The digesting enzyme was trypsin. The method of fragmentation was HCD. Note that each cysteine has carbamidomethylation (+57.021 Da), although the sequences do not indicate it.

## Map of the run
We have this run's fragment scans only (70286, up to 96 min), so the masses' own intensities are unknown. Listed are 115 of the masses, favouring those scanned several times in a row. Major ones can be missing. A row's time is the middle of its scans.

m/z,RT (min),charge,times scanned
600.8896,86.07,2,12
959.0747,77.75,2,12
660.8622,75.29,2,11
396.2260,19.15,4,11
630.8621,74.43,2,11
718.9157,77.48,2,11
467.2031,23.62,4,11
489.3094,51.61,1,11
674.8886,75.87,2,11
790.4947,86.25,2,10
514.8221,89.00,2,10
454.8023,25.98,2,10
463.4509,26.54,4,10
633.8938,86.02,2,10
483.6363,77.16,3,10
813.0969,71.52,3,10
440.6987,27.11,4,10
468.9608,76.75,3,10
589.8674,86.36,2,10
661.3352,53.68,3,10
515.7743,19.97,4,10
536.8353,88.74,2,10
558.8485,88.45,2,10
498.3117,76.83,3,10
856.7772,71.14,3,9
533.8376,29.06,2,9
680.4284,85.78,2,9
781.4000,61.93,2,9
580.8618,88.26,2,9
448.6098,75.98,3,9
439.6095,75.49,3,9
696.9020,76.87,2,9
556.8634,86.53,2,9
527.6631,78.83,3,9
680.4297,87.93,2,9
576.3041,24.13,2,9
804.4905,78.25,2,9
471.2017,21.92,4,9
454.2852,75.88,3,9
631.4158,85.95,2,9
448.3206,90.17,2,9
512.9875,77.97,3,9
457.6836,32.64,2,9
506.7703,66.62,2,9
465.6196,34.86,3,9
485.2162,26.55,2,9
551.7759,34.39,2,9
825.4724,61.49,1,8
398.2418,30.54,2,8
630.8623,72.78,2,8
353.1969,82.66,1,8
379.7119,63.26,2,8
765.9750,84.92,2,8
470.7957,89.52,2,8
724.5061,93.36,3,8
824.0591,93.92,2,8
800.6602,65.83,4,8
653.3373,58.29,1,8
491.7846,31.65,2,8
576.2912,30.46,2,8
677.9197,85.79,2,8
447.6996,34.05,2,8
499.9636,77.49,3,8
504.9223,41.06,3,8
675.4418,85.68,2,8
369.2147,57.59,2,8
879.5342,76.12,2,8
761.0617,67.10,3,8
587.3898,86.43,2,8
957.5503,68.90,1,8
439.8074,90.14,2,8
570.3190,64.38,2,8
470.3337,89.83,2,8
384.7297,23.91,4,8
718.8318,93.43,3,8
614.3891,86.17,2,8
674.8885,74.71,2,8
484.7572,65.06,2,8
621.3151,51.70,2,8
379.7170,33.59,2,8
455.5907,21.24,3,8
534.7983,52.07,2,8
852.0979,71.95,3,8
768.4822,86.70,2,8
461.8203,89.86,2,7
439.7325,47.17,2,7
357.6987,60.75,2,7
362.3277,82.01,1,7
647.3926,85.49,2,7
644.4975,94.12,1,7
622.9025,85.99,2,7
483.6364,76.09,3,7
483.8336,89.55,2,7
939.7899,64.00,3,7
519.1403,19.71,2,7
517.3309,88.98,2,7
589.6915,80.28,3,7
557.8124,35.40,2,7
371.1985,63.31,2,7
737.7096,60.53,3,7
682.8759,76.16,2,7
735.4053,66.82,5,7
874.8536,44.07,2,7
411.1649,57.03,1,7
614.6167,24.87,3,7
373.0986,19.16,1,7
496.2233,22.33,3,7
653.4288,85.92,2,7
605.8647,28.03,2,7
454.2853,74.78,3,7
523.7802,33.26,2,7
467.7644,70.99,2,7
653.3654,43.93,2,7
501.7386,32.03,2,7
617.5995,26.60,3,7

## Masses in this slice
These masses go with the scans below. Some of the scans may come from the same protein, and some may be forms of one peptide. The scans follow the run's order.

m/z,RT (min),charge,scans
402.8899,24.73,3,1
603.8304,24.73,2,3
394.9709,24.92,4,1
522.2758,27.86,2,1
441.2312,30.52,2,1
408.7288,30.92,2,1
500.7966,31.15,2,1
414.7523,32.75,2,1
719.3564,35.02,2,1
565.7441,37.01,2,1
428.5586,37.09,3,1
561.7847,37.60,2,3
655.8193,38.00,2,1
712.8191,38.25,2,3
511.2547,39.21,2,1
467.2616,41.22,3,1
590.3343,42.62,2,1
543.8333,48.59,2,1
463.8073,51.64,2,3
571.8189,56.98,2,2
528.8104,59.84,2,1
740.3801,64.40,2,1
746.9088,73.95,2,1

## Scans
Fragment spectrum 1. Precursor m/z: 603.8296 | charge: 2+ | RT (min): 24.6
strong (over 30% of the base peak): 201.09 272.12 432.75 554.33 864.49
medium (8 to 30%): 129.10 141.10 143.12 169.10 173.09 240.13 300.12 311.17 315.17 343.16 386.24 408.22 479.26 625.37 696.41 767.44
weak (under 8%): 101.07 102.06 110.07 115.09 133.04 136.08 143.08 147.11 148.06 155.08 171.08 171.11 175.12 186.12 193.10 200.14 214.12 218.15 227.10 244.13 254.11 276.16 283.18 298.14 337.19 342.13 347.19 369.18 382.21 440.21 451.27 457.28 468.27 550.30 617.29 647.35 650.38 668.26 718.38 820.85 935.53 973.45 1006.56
Peptide call: EAAPAAAAPAPAAK
Confidence: high, 98%
Interpreted peaks:
- 147.11: y1
- 218.15: y2
- 386.24: y4
- 457.28: y5
- 554.33: y6
- 625.37: y7
- 696.41: y8
- 767.44: y9
- 935.53: y11
- 468.27: y11++
- 1006.56: y12
- 201.09: b2
- 272.12: b3
- 369.18: b4
- 440.21: b5
- 129.10: y1-H2O
- 200.14: y2-H2O
- 254.11: b3-H2O
- 102.06: a1
- 173.09: a2
- 244.13: a3
- 115.09: internal-AA-CO
- 141.10: internal-AP-CO
- 143.08: internal-AA
- 169.10: internal-AP
- 214.12: internal-AAA
- 240.13: internal-AAP
- 311.17: internal-AAPA
- 337.19: internal-APAP
- 382.21: internal-PAAAA
- 408.22: internal-PAPAA
- 479.26: internal-PAAAAP

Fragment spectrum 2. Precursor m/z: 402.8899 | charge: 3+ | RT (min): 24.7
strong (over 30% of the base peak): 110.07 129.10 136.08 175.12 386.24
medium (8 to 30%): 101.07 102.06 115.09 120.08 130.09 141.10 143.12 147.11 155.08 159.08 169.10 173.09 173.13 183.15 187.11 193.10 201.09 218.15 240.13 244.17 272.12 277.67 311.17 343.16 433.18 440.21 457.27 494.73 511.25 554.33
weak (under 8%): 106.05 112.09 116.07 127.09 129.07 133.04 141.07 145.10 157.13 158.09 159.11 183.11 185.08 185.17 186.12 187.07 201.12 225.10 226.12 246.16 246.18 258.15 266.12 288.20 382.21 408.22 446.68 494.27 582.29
The same neutral mass as scan 1, in a different charge state and at about the same time. Shared peaks include that scan's b2, b3, b5, y1, y2, y4, y5 and y6.
Peptide call: EAAPAAAAPAPAAK
Confidence: high, 99%
Interpreted peaks:
- 147.11: y1
- 218.15: y2
- 145.10: y3++
- 386.24: y4
- 457.27: y5
- 554.33: y6
- 277.67: y6++
- 201.09: b2
- 272.12: b3
- 440.21: b5
- 511.25: b6
- 582.29: b7
- 129.10: y1-H2O
- 130.09: y1-NH3
- 201.12: y2-NH3
- 102.06: a1
- 173.09: a2
- 240.13: internal-AAP
- 311.17: internal-AAPA
- 382.21: internal-PAAAA
- 408.22: internal-PAPAA

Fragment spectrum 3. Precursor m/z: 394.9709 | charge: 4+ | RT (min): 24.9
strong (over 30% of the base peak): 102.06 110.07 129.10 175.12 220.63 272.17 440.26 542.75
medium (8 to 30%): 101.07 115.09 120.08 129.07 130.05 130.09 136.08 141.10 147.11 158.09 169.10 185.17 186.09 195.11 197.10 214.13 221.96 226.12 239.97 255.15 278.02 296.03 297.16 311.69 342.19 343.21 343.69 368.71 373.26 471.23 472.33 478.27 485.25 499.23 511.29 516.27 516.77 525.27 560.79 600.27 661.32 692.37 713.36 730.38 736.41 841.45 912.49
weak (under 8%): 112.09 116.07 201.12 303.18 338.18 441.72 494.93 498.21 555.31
Peptide call: GRQEELKPQAPAPR
Confidence: high, 99%
Interpreted peaks:
- 175.12: y1
- 272.17: y2
- 343.21: y3
- 440.26: y4
- 220.63: y4++
- 511.29: y5
- 736.41: y7
- 368.71: y7++
- 214.13: b2
- 342.19: b3
- 471.23: b4
- 600.27: b5
- 713.36: b6
- 841.45: b7
- 158.09: y1-NH3
- 255.15: y2-NH3
- 197.10: b2-NH3
- 525.27: b9-NH3++
- 560.79: b10-NH3++
- 297.16: internal-PQA
- 101.07: Imm-Q
- 102.06: Imm-E
- 112.09: Imm-R-NH3

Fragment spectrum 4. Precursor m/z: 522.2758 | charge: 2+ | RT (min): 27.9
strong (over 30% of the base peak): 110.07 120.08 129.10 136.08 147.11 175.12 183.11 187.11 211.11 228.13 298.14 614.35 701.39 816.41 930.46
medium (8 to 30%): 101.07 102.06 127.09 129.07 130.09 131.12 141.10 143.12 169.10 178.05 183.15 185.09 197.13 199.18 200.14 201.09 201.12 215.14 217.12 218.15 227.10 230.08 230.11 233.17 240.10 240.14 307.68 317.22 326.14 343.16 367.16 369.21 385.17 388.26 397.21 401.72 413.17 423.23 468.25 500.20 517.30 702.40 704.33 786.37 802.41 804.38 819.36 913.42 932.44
Peptide call: LNDSPEAVAK
Confidence: high, 99%
Interpreted peaks:
- 147.11: y1
- 218.15: y2
- 317.22: y3
- 388.26: y4
- 517.30: y5
- 614.35: y6
- 307.68: y6++
- 701.39: y7
- 816.41: y8
- 930.46: y9
- 228.13: b2
- 343.16: b3
- 129.10: y1-H2O
- 130.09: y1-NH3
- 201.12: y2-NH3
- 913.42: y9-NH3
- 211.11: b2-NH3
- 326.14: b3-NH3
- 413.17: b4-NH3
- 200.14: a2
- 298.14: internal-PEA
- 385.17: internal-SPEA
- 397.21: internal-PEAV
- 468.25: internal-PEAVA
- 102.06: Imm-E

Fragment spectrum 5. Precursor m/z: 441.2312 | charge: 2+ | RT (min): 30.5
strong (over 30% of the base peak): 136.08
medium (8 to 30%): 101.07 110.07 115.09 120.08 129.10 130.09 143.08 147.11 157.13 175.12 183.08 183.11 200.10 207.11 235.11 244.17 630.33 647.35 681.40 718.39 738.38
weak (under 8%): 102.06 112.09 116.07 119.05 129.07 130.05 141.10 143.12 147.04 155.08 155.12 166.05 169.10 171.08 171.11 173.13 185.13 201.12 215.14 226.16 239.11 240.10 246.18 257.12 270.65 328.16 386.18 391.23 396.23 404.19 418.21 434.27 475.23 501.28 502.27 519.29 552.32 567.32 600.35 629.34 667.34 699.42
Peptide call: YAQQFPK
Confidence: high, 99%
Interpreted peaks:
- 147.11: y1
- 244.17: y2
- 391.23: y3
- 519.29: y4
- 647.35: y5
- 718.39: y6
- 235.11: b2
- 129.10: y1-H2O
- 130.09: y1-NH3
- 226.16: y2-H2O
- 501.28: y4-H2O
- 502.27: y4-NH3
- 630.33: y5-NH3
- 207.11: a2
- 200.10: internal-AQ
- 257.12: internal-QQ
- 328.16: internal-AQQ
- 404.19: internal-QQF
- 475.23: internal-AQQF
- 101.07: Imm-Q
- 120.08: Imm-F
- 136.08: Imm-Y

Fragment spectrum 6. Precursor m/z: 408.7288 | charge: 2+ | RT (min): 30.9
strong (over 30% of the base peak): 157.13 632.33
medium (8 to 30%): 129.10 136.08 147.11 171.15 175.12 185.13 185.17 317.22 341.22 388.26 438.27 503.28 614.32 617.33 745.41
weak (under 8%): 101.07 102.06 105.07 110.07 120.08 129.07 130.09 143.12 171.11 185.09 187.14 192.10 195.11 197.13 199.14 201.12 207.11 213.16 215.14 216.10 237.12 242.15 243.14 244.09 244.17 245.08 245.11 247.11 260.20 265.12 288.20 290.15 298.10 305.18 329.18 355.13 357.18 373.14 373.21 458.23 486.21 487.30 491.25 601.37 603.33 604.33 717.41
Peptide call: ALEDAGLK
Confidence: high, 98%
Interpreted peaks:
- 147.11: y1
- 260.20: y2
- 317.22: y3
- 388.26: y4
- 503.28: y5
- 632.33: y6
- 745.41: y7
- 373.21: y7++
- 185.13: b2
- 129.10: y1-H2O
- 130.09: y1-NH3
- 614.32: y6-H2O
- 157.13: a2
- 101.07: internal-AG-CO
- 129.07: internal-AG
- 143.12: internal-GL-CO
- 171.11: internal-GL
- 215.14: internal-LE-CO
- 242.15: internal-AGL
- 243.14: internal-LE
- 244.09: internal-DAG
- 245.08: internal-ED
- 357.18: internal-DAGL
- 373.14: internal-EDAG
- 102.06: Imm-E

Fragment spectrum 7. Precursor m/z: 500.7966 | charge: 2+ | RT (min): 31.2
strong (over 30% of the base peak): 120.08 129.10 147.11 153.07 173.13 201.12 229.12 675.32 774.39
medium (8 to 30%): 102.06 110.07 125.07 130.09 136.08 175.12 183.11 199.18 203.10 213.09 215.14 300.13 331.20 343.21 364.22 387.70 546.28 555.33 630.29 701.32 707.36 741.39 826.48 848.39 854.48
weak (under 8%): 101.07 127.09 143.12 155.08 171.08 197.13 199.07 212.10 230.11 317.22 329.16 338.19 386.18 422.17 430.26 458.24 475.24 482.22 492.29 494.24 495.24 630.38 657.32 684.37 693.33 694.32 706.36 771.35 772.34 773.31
Peptide call: RLGVEEGLK
Confidence: low, 60%
Interpreted peaks:
- 147.11: y1
- 317.22: y3
- 555.33: b5
- 684.37: b6
- 741.39: b7
- 854.48: b8
- 129.10: y1-H2O
- 130.09: y1-NH3
- 826.48: a8
- 492.29: precursor-NH3++
- 102.06: Imm-E

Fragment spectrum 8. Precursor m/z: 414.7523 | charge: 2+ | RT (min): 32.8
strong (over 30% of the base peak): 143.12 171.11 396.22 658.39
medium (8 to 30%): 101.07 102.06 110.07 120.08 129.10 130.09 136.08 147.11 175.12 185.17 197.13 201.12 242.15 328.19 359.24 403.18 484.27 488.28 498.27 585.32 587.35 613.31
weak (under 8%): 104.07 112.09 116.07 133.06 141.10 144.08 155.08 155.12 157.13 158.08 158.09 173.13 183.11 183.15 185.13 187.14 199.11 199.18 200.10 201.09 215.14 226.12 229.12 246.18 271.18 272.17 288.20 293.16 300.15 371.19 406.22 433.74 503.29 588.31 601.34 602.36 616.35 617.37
Peptide call: AVAVEAIR
Confidence: high, 99%
Interpreted peaks:
- 175.12: y1
- 288.20: y2
- 359.24: y3
- 488.28: y4
- 587.35: y5
- 658.39: y6
- 171.11: b2
- 242.15: b3
- 158.09: y1-NH3
- 271.18: y2-NH3
- 143.12: a2
- 157.13: internal-AI-CO
- 185.13: internal-AI
- 201.09: internal-EA
- 201.12: internal-VE-CO
- 229.12: internal-VE
- 371.19: internal-AVEA
- 102.06: Imm-E
- 112.09: Imm-R-NH3

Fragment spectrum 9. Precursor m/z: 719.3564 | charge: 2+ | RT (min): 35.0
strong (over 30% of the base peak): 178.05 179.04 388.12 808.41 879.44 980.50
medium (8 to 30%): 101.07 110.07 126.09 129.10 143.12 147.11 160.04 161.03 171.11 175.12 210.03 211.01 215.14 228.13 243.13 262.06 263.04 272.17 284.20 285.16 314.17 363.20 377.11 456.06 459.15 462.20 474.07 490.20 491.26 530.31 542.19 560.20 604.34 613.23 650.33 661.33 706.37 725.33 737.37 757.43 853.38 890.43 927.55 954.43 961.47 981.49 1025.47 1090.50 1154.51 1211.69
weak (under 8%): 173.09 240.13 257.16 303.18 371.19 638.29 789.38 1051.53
Peptide call: GIIEATQSM(+15.99)GASTR
Confidence: high, 99%
Interpreted peaks:
- 175.12: y1
- 363.20: y3
- 491.26: y5
- 638.29: y6
- 725.33: y7
- 853.38: y8
- 954.43: y9
- 1025.47: y10
- 1154.51: y11
- 171.11: b2
- 284.20: b3
- 661.33: y7-CH4SO
- 789.38: y8-CH4SO
- 890.43: y9-CH4SO
- 961.47: y10-CH4SO
- 143.12: a2
- 101.07: Imm-Q

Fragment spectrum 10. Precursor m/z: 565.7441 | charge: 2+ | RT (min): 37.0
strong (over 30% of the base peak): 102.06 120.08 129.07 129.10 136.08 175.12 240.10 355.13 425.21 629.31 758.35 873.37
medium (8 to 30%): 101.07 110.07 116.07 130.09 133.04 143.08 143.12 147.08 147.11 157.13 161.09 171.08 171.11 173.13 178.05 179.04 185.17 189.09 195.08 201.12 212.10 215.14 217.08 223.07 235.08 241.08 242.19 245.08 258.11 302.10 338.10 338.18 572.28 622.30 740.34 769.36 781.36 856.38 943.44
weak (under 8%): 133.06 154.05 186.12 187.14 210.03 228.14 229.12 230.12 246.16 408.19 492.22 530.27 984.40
Peptide call: EQDEGFSYR
Confidence: high, 99%
Interpreted peaks:
- 175.12: y1
- 338.18: y2
- 425.21: y3
- 572.28: y4
- 629.31: y5
- 758.35: y6
- 873.37: y7
- 258.11: b2
- 408.19: y3-NH3
- 740.34: y6-H2O
- 492.22: y8-H2O++
- 240.10: b2-H2O
- 241.08: b2-NH3
- 355.13: b3-H2O
- 102.06: a1
- 230.12: a2
- 217.08: internal-DE-CO
- 245.08: internal-DE
- 302.10: internal-DEG
- 101.07: Imm-Q
- 120.08: Imm-F
- 136.08: Imm-Y

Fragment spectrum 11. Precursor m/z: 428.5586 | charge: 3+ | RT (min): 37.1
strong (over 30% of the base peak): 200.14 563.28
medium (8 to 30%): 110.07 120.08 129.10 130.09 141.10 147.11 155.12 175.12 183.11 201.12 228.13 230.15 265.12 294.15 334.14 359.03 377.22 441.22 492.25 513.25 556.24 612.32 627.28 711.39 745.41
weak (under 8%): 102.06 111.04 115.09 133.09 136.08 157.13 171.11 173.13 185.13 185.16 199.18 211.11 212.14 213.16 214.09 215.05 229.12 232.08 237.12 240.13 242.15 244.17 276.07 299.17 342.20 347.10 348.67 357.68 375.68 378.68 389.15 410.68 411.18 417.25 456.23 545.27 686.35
Peptide call: ACDLIVVGSHGR
Confidence: fairly high, 90%
Interpreted peaks:
- 175.12: y1
- 456.23: y4
- 513.25: y5
- 612.32: y6
- 711.39: y7
- 232.08: b2
- 347.10: b3
- 110.07: Imm-H

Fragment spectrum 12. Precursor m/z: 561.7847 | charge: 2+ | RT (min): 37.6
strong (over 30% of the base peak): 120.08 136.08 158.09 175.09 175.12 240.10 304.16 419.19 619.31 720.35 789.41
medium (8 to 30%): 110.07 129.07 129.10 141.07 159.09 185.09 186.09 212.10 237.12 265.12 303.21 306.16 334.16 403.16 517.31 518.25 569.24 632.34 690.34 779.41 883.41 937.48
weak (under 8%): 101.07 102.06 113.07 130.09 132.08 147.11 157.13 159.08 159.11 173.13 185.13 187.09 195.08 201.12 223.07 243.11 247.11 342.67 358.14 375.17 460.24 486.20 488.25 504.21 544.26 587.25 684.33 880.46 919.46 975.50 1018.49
Peptide call: NAGTFDTQIR
Confidence: high, 99%
Interpreted peaks:
- 175.12: y1
- 517.31: y4
- 632.34: y5
- 779.41: y6
- 880.46: y7
- 937.48: y8
- 186.09: b2
- 243.11: b3
- 919.46: y8-H2O
- 460.24: y8-H2O++
- 158.09: a2
- 101.07: Imm-Q
- 120.08: Imm-F

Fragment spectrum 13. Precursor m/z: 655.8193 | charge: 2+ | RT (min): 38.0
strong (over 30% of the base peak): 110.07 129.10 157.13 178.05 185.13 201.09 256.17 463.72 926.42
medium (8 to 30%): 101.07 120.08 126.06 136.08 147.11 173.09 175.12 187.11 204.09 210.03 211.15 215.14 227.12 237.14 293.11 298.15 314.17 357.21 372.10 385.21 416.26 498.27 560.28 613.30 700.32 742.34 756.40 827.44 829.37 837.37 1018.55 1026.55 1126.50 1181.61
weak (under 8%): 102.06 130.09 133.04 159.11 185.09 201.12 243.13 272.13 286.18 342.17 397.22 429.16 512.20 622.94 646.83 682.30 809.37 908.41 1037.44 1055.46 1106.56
Peptide call: ALAEPSEDTVAHA
Confidence: high, 99%
Interpreted peaks:
- 227.12: y2
- 298.15: y3
- 397.22: y4
- 498.27: y5
- 613.30: y6
- 742.34: y7
- 829.37: y8
- 926.42: y9
- 463.72: y9++
- 1055.46: y10
- 1126.50: y11
- 185.13: b2
- 256.17: b3
- 385.21: b4
- 908.41: y9-H2O
- 1037.44: y10-H2O
- 157.13: a2
- 357.21: a4
- 173.09: internal-AE-CO
- 185.09: internal-PS
- 201.09: internal-AE
- 201.12: internal-TV
- 314.17: internal-LAE
- 102.06: Imm-E
- 110.07: Imm-H

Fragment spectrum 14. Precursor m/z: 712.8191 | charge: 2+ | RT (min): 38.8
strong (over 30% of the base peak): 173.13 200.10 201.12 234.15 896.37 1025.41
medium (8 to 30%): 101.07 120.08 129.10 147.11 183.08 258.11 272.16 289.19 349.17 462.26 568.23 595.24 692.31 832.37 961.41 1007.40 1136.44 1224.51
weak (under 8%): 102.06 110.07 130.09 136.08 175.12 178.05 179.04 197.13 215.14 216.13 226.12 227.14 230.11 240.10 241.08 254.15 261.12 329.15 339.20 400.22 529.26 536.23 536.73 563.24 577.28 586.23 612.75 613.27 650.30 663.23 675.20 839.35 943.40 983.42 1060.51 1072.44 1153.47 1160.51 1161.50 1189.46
Peptide call: SLAQEGM(+15.99)DDLDSK
Confidence: high, 99%
Interpreted peaks:
- 147.11: y1
- 234.15: y2
- 349.17: y3
- 462.26: y4
- 577.28: y5
- 692.31: y6
- 839.35: y7
- 896.37: y8
- 1025.41: y9
- 1153.47: y10
- 1224.51: y11
- 612.75: y11++
- 201.12: b2
- 272.16: b3
- 400.22: b4
- 529.26: b5
- 129.10: y1-H2O
- 130.09: y1-NH3
- 216.13: y2-H2O
- 832.37: y8-CH4SO
- 961.41: y9-CH4SO
- 1007.40: y9-H2O
- 1136.44: y10-NH3
- 568.23: y10-H2O++
- 1160.51: y11-CH4SO
- 254.15: b3-H2O
- 173.13: a2
- 200.10: internal-AQ
- 230.11: internal-QE-CO
- 240.10: internal-QE-H2O
- 258.11: internal-QE
- 329.15: internal-AQE
- 101.07: Imm-Q
- 102.06: Imm-E

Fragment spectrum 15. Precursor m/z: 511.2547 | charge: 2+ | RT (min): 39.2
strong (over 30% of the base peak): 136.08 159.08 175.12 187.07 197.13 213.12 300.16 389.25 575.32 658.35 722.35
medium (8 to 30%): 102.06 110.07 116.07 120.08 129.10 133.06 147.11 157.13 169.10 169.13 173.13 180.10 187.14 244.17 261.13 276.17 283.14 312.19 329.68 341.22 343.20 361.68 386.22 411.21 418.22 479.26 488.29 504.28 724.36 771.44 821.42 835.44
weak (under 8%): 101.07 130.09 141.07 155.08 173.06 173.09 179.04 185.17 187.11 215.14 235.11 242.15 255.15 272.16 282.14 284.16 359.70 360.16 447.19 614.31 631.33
Peptide call: DALM(+15.99)ADITR
Confidence: high, 99%
Interpreted peaks:
- 175.12: y1
- 276.17: y2
- 389.25: y3
- 504.28: y4
- 575.32: y5
- 722.35: y6
- 361.68: y6++
- 835.44: y7
- 418.22: y7++
- 187.07: b2
- 300.16: b3
- 447.19: b4
- 658.35: y6-CH4SO
- 329.68: y6-CH4SO++
- 771.44: y7-CH4SO
- 386.22: y7-CH4SO++
- 282.14: b3-H2O
- 159.08: a2
- 272.16: a3
- 479.26: precursor-CH4SO++

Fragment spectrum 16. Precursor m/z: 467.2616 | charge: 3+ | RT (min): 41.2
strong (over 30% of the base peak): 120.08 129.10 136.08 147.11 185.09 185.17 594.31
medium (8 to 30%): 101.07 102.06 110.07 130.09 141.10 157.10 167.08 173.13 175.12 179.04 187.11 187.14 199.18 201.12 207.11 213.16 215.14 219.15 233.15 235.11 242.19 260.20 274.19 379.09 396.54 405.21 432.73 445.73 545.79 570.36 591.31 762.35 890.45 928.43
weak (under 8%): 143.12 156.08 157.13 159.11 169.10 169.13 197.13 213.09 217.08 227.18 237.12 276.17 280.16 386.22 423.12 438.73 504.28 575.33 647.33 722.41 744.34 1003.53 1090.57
Peptide call: IVPSLKDEEEIK
Confidence: high, 99%
Interpreted peaks:
- 147.11: y1
- 260.20: y2
- 647.33: y5
- 762.35: y6
- 890.45: y7
- 445.73: y7++
- 1003.53: y8
- 1090.57: y9
- 545.79: y9++
- 594.31: y10++
- 396.54: y10+++
- 213.16: b2
- 129.10: y1-H2O
- 130.09: y1-NH3
- 242.19: y2-H2O
- 744.34: y6-H2O
- 185.17: a2
- 102.06: Imm-E

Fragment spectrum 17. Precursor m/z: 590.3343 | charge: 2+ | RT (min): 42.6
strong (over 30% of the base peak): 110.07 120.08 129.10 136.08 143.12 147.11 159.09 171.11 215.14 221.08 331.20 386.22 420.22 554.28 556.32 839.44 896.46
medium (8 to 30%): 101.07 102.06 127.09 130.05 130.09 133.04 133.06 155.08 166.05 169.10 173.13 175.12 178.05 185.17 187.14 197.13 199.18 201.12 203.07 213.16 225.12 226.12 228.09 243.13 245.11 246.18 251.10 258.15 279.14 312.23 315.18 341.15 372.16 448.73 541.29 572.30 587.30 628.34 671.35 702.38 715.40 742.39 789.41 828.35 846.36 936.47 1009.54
Peptide call: VAIGPADGLPNR
Confidence: high, 99%
Interpreted peaks:
- 175.12: y1
- 386.22: y3
- 556.32: y5
- 671.35: y6
- 742.39: y7
- 839.44: y8
- 420.22: y8++
- 896.46: y9
- 448.73: y9++
- 1009.54: y10
- 171.11: b2
- 143.12: a2
- 226.12: internal-GPA
- 341.15: internal-GPAD

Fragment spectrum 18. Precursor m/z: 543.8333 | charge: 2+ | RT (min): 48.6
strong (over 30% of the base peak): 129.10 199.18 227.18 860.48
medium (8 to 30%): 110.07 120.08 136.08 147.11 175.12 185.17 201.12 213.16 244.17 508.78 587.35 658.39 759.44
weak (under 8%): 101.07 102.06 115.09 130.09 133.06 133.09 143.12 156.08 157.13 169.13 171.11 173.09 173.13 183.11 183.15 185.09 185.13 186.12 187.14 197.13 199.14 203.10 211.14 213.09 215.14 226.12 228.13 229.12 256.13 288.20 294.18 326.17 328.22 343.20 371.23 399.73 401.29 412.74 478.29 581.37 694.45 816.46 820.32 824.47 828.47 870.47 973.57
Peptide call: IITTAGEILR
Confidence: high, 99%
Interpreted peaks:
- 175.12: y1
- 288.20: y2
- 401.29: y3
- 587.35: y5
- 294.18: y5++
- 658.39: y6
- 759.44: y7
- 860.48: y8
- 973.57: y9
- 227.18: b2
- 328.22: b3
- 478.29: y9-H2O++
- 199.18: a2
- 173.09: internal-TA
- 185.09: internal-TT-H2O
- 187.14: internal-IT-CO
- 197.13: internal-IT-H2O
- 203.10: internal-TT
- 215.14: internal-IT
- 102.06: Imm-E

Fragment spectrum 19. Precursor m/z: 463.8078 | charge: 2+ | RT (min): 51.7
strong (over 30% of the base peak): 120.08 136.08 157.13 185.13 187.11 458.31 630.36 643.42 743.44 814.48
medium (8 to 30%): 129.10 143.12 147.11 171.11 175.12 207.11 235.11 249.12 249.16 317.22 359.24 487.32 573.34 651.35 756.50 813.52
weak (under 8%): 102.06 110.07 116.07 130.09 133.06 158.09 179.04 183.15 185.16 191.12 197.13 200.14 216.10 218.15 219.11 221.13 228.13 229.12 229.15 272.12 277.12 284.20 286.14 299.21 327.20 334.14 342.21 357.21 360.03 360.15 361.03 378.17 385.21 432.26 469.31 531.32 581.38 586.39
Peptide call: LGLGVGIVAK
Confidence: high, 99%
Interpreted peaks:
- 147.11: y1
- 218.15: y2
- 317.22: y3
- 487.32: y5
- 586.39: y6
- 643.42: y7
- 756.50: y8
- 813.52: y9
- 171.11: b2
- 284.20: b3
- 129.10: y1-H2O
- 130.09: y1-NH3
- 200.14: y2-H2O
- 299.21: y3-H2O
- 143.12: a2

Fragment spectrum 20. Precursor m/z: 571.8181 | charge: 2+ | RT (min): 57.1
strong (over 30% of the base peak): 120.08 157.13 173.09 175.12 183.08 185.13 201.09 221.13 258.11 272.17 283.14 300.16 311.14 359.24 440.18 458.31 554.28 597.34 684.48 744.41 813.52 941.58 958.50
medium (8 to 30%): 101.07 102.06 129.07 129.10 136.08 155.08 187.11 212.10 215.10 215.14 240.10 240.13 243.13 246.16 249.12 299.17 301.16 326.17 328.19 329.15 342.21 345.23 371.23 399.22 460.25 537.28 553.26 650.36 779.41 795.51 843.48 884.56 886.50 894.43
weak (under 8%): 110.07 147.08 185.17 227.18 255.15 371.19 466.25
Peptide call: AIDVFPVEPR
Confidence: high, 99%
Interpreted peaks:
- 175.12: y1
- 272.17: y2
- 597.34: y5
- 299.17: y5++
- 744.41: y6
- 843.48: y7
- 958.50: y8
- 185.13: b2
- 300.16: b3
- 399.22: b4
- 255.15: y2-NH3
- 157.13: a2
- 326.17: internal-PVE
- 328.19: internal-IDV
- 102.06: Imm-E
- 120.08: Imm-F

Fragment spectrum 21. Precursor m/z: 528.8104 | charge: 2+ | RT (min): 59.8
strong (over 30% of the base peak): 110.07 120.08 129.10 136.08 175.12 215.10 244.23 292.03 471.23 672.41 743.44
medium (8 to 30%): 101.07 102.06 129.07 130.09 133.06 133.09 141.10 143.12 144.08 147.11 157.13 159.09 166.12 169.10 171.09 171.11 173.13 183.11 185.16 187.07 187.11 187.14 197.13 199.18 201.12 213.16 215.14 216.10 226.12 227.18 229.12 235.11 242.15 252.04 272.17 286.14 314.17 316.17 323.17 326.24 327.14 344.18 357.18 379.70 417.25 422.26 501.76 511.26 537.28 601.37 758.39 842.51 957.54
Peptide call: VDVAAALLER
Confidence: high, 99%
Interpreted peaks:
- 175.12: y1
- 417.25: y3
- 601.37: y5
- 672.41: y6
- 743.44: y7
- 842.51: y8
- 957.54: y9
- 215.10: b2
- 314.17: b3
- 187.11: a2
- 242.15: internal-VAA
- 286.14: internal-DVA
- 357.18: internal-DVAA
- 102.06: Imm-E

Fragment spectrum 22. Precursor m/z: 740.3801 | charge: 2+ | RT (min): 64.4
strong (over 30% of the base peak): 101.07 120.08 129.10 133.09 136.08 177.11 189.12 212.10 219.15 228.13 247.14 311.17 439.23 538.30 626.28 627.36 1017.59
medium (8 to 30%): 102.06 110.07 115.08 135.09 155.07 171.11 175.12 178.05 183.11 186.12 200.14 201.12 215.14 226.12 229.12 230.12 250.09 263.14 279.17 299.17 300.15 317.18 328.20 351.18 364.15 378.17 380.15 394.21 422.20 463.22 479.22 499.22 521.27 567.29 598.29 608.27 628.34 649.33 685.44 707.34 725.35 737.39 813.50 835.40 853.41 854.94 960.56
Peptide call: VFTDYVQPNVQVA
Confidence: high, 99%
Interpreted peaks:
- 189.12: y2
- 317.18: y3
- 627.36: y6
- 247.14: b2
- 463.22: b4
- 626.28: b5
- 725.35: b6
- 853.41: b7
- 171.11: y2-H2O
- 299.17: y3-H2O
- 300.15: y3-NH3
- 608.27: b5-H2O
- 707.34: b6-H2O
- 835.40: b7-H2O
- 219.15: a2
- 598.29: a5
- 311.17: internal-PNV
- 364.15: internal-FTD
- 378.17: internal-DYV
- 380.15: internal-TDY
- 439.23: internal-VQPN
- 479.22: internal-TDYV
- 538.30: internal-PNVQV
- 101.07: Imm-Q
- 120.08: Imm-F
- 136.08: Imm-Y

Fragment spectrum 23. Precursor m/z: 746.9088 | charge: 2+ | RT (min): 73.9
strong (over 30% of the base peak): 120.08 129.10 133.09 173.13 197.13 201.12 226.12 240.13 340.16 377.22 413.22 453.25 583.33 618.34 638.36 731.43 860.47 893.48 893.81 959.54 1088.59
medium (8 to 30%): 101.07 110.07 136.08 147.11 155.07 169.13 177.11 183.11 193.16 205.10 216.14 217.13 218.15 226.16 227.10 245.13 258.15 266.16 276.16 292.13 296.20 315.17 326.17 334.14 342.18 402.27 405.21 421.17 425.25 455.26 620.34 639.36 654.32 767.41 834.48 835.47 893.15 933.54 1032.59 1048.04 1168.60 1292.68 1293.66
Peptide call: LSGFEVELSEALAK
Confidence: fairly high, 90%
Interpreted peaks:
- 147.11: y1
- 218.15: y2
- 402.27: y4
- 618.34: y6
- 731.43: y7
- 860.47: y8
- 959.54: y9
- 1088.59: y10
- 1292.68: y12
- 201.12: b2
- 258.15: b3
- 405.21: b4
- 129.10: y1-H2O
- 183.11: b2-H2O
- 240.13: b3-H2O
- 173.13: a2
- 377.22: a4
- 292.13: internal-SGF
- 334.14: internal-GFE
- 421.17: internal-SGFE
- 120.08: Imm-F

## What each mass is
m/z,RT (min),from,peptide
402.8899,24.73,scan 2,EAAPAAAAPAPAAK
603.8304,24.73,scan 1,EAAPAAAAPAPAAK
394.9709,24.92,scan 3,GRQEELKPQAPAPR
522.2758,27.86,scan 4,LNDSPEAVAK
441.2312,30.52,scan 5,YAQQFPK
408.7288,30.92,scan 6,ALEDAGLK
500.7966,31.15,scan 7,RLGVEEGLK (uncertain)
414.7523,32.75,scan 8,AVAVEAIR
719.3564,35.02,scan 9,GIIEATQSM(+15.99)GASTR
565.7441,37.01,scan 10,EQDEGFSYR
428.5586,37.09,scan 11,ACDLIVVGSHGR
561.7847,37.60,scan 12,NAGTFDTQIR
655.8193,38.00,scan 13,ALAEPSEDTVAHA
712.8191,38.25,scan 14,SLAQEGM(+15.99)DDLDSK
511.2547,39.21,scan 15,DALM(+15.99)ADITR
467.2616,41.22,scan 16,IVPSLKDEEEIK
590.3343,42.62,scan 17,VAIGPADGLPNR
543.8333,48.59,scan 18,IITTAGEILR
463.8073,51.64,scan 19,LGLGVGIVAK
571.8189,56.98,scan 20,AIDVFPVEPR
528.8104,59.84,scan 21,VDVAAALLER
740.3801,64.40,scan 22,VFTDYVQPNVQVA
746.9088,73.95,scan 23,LSGFEVELSEALAK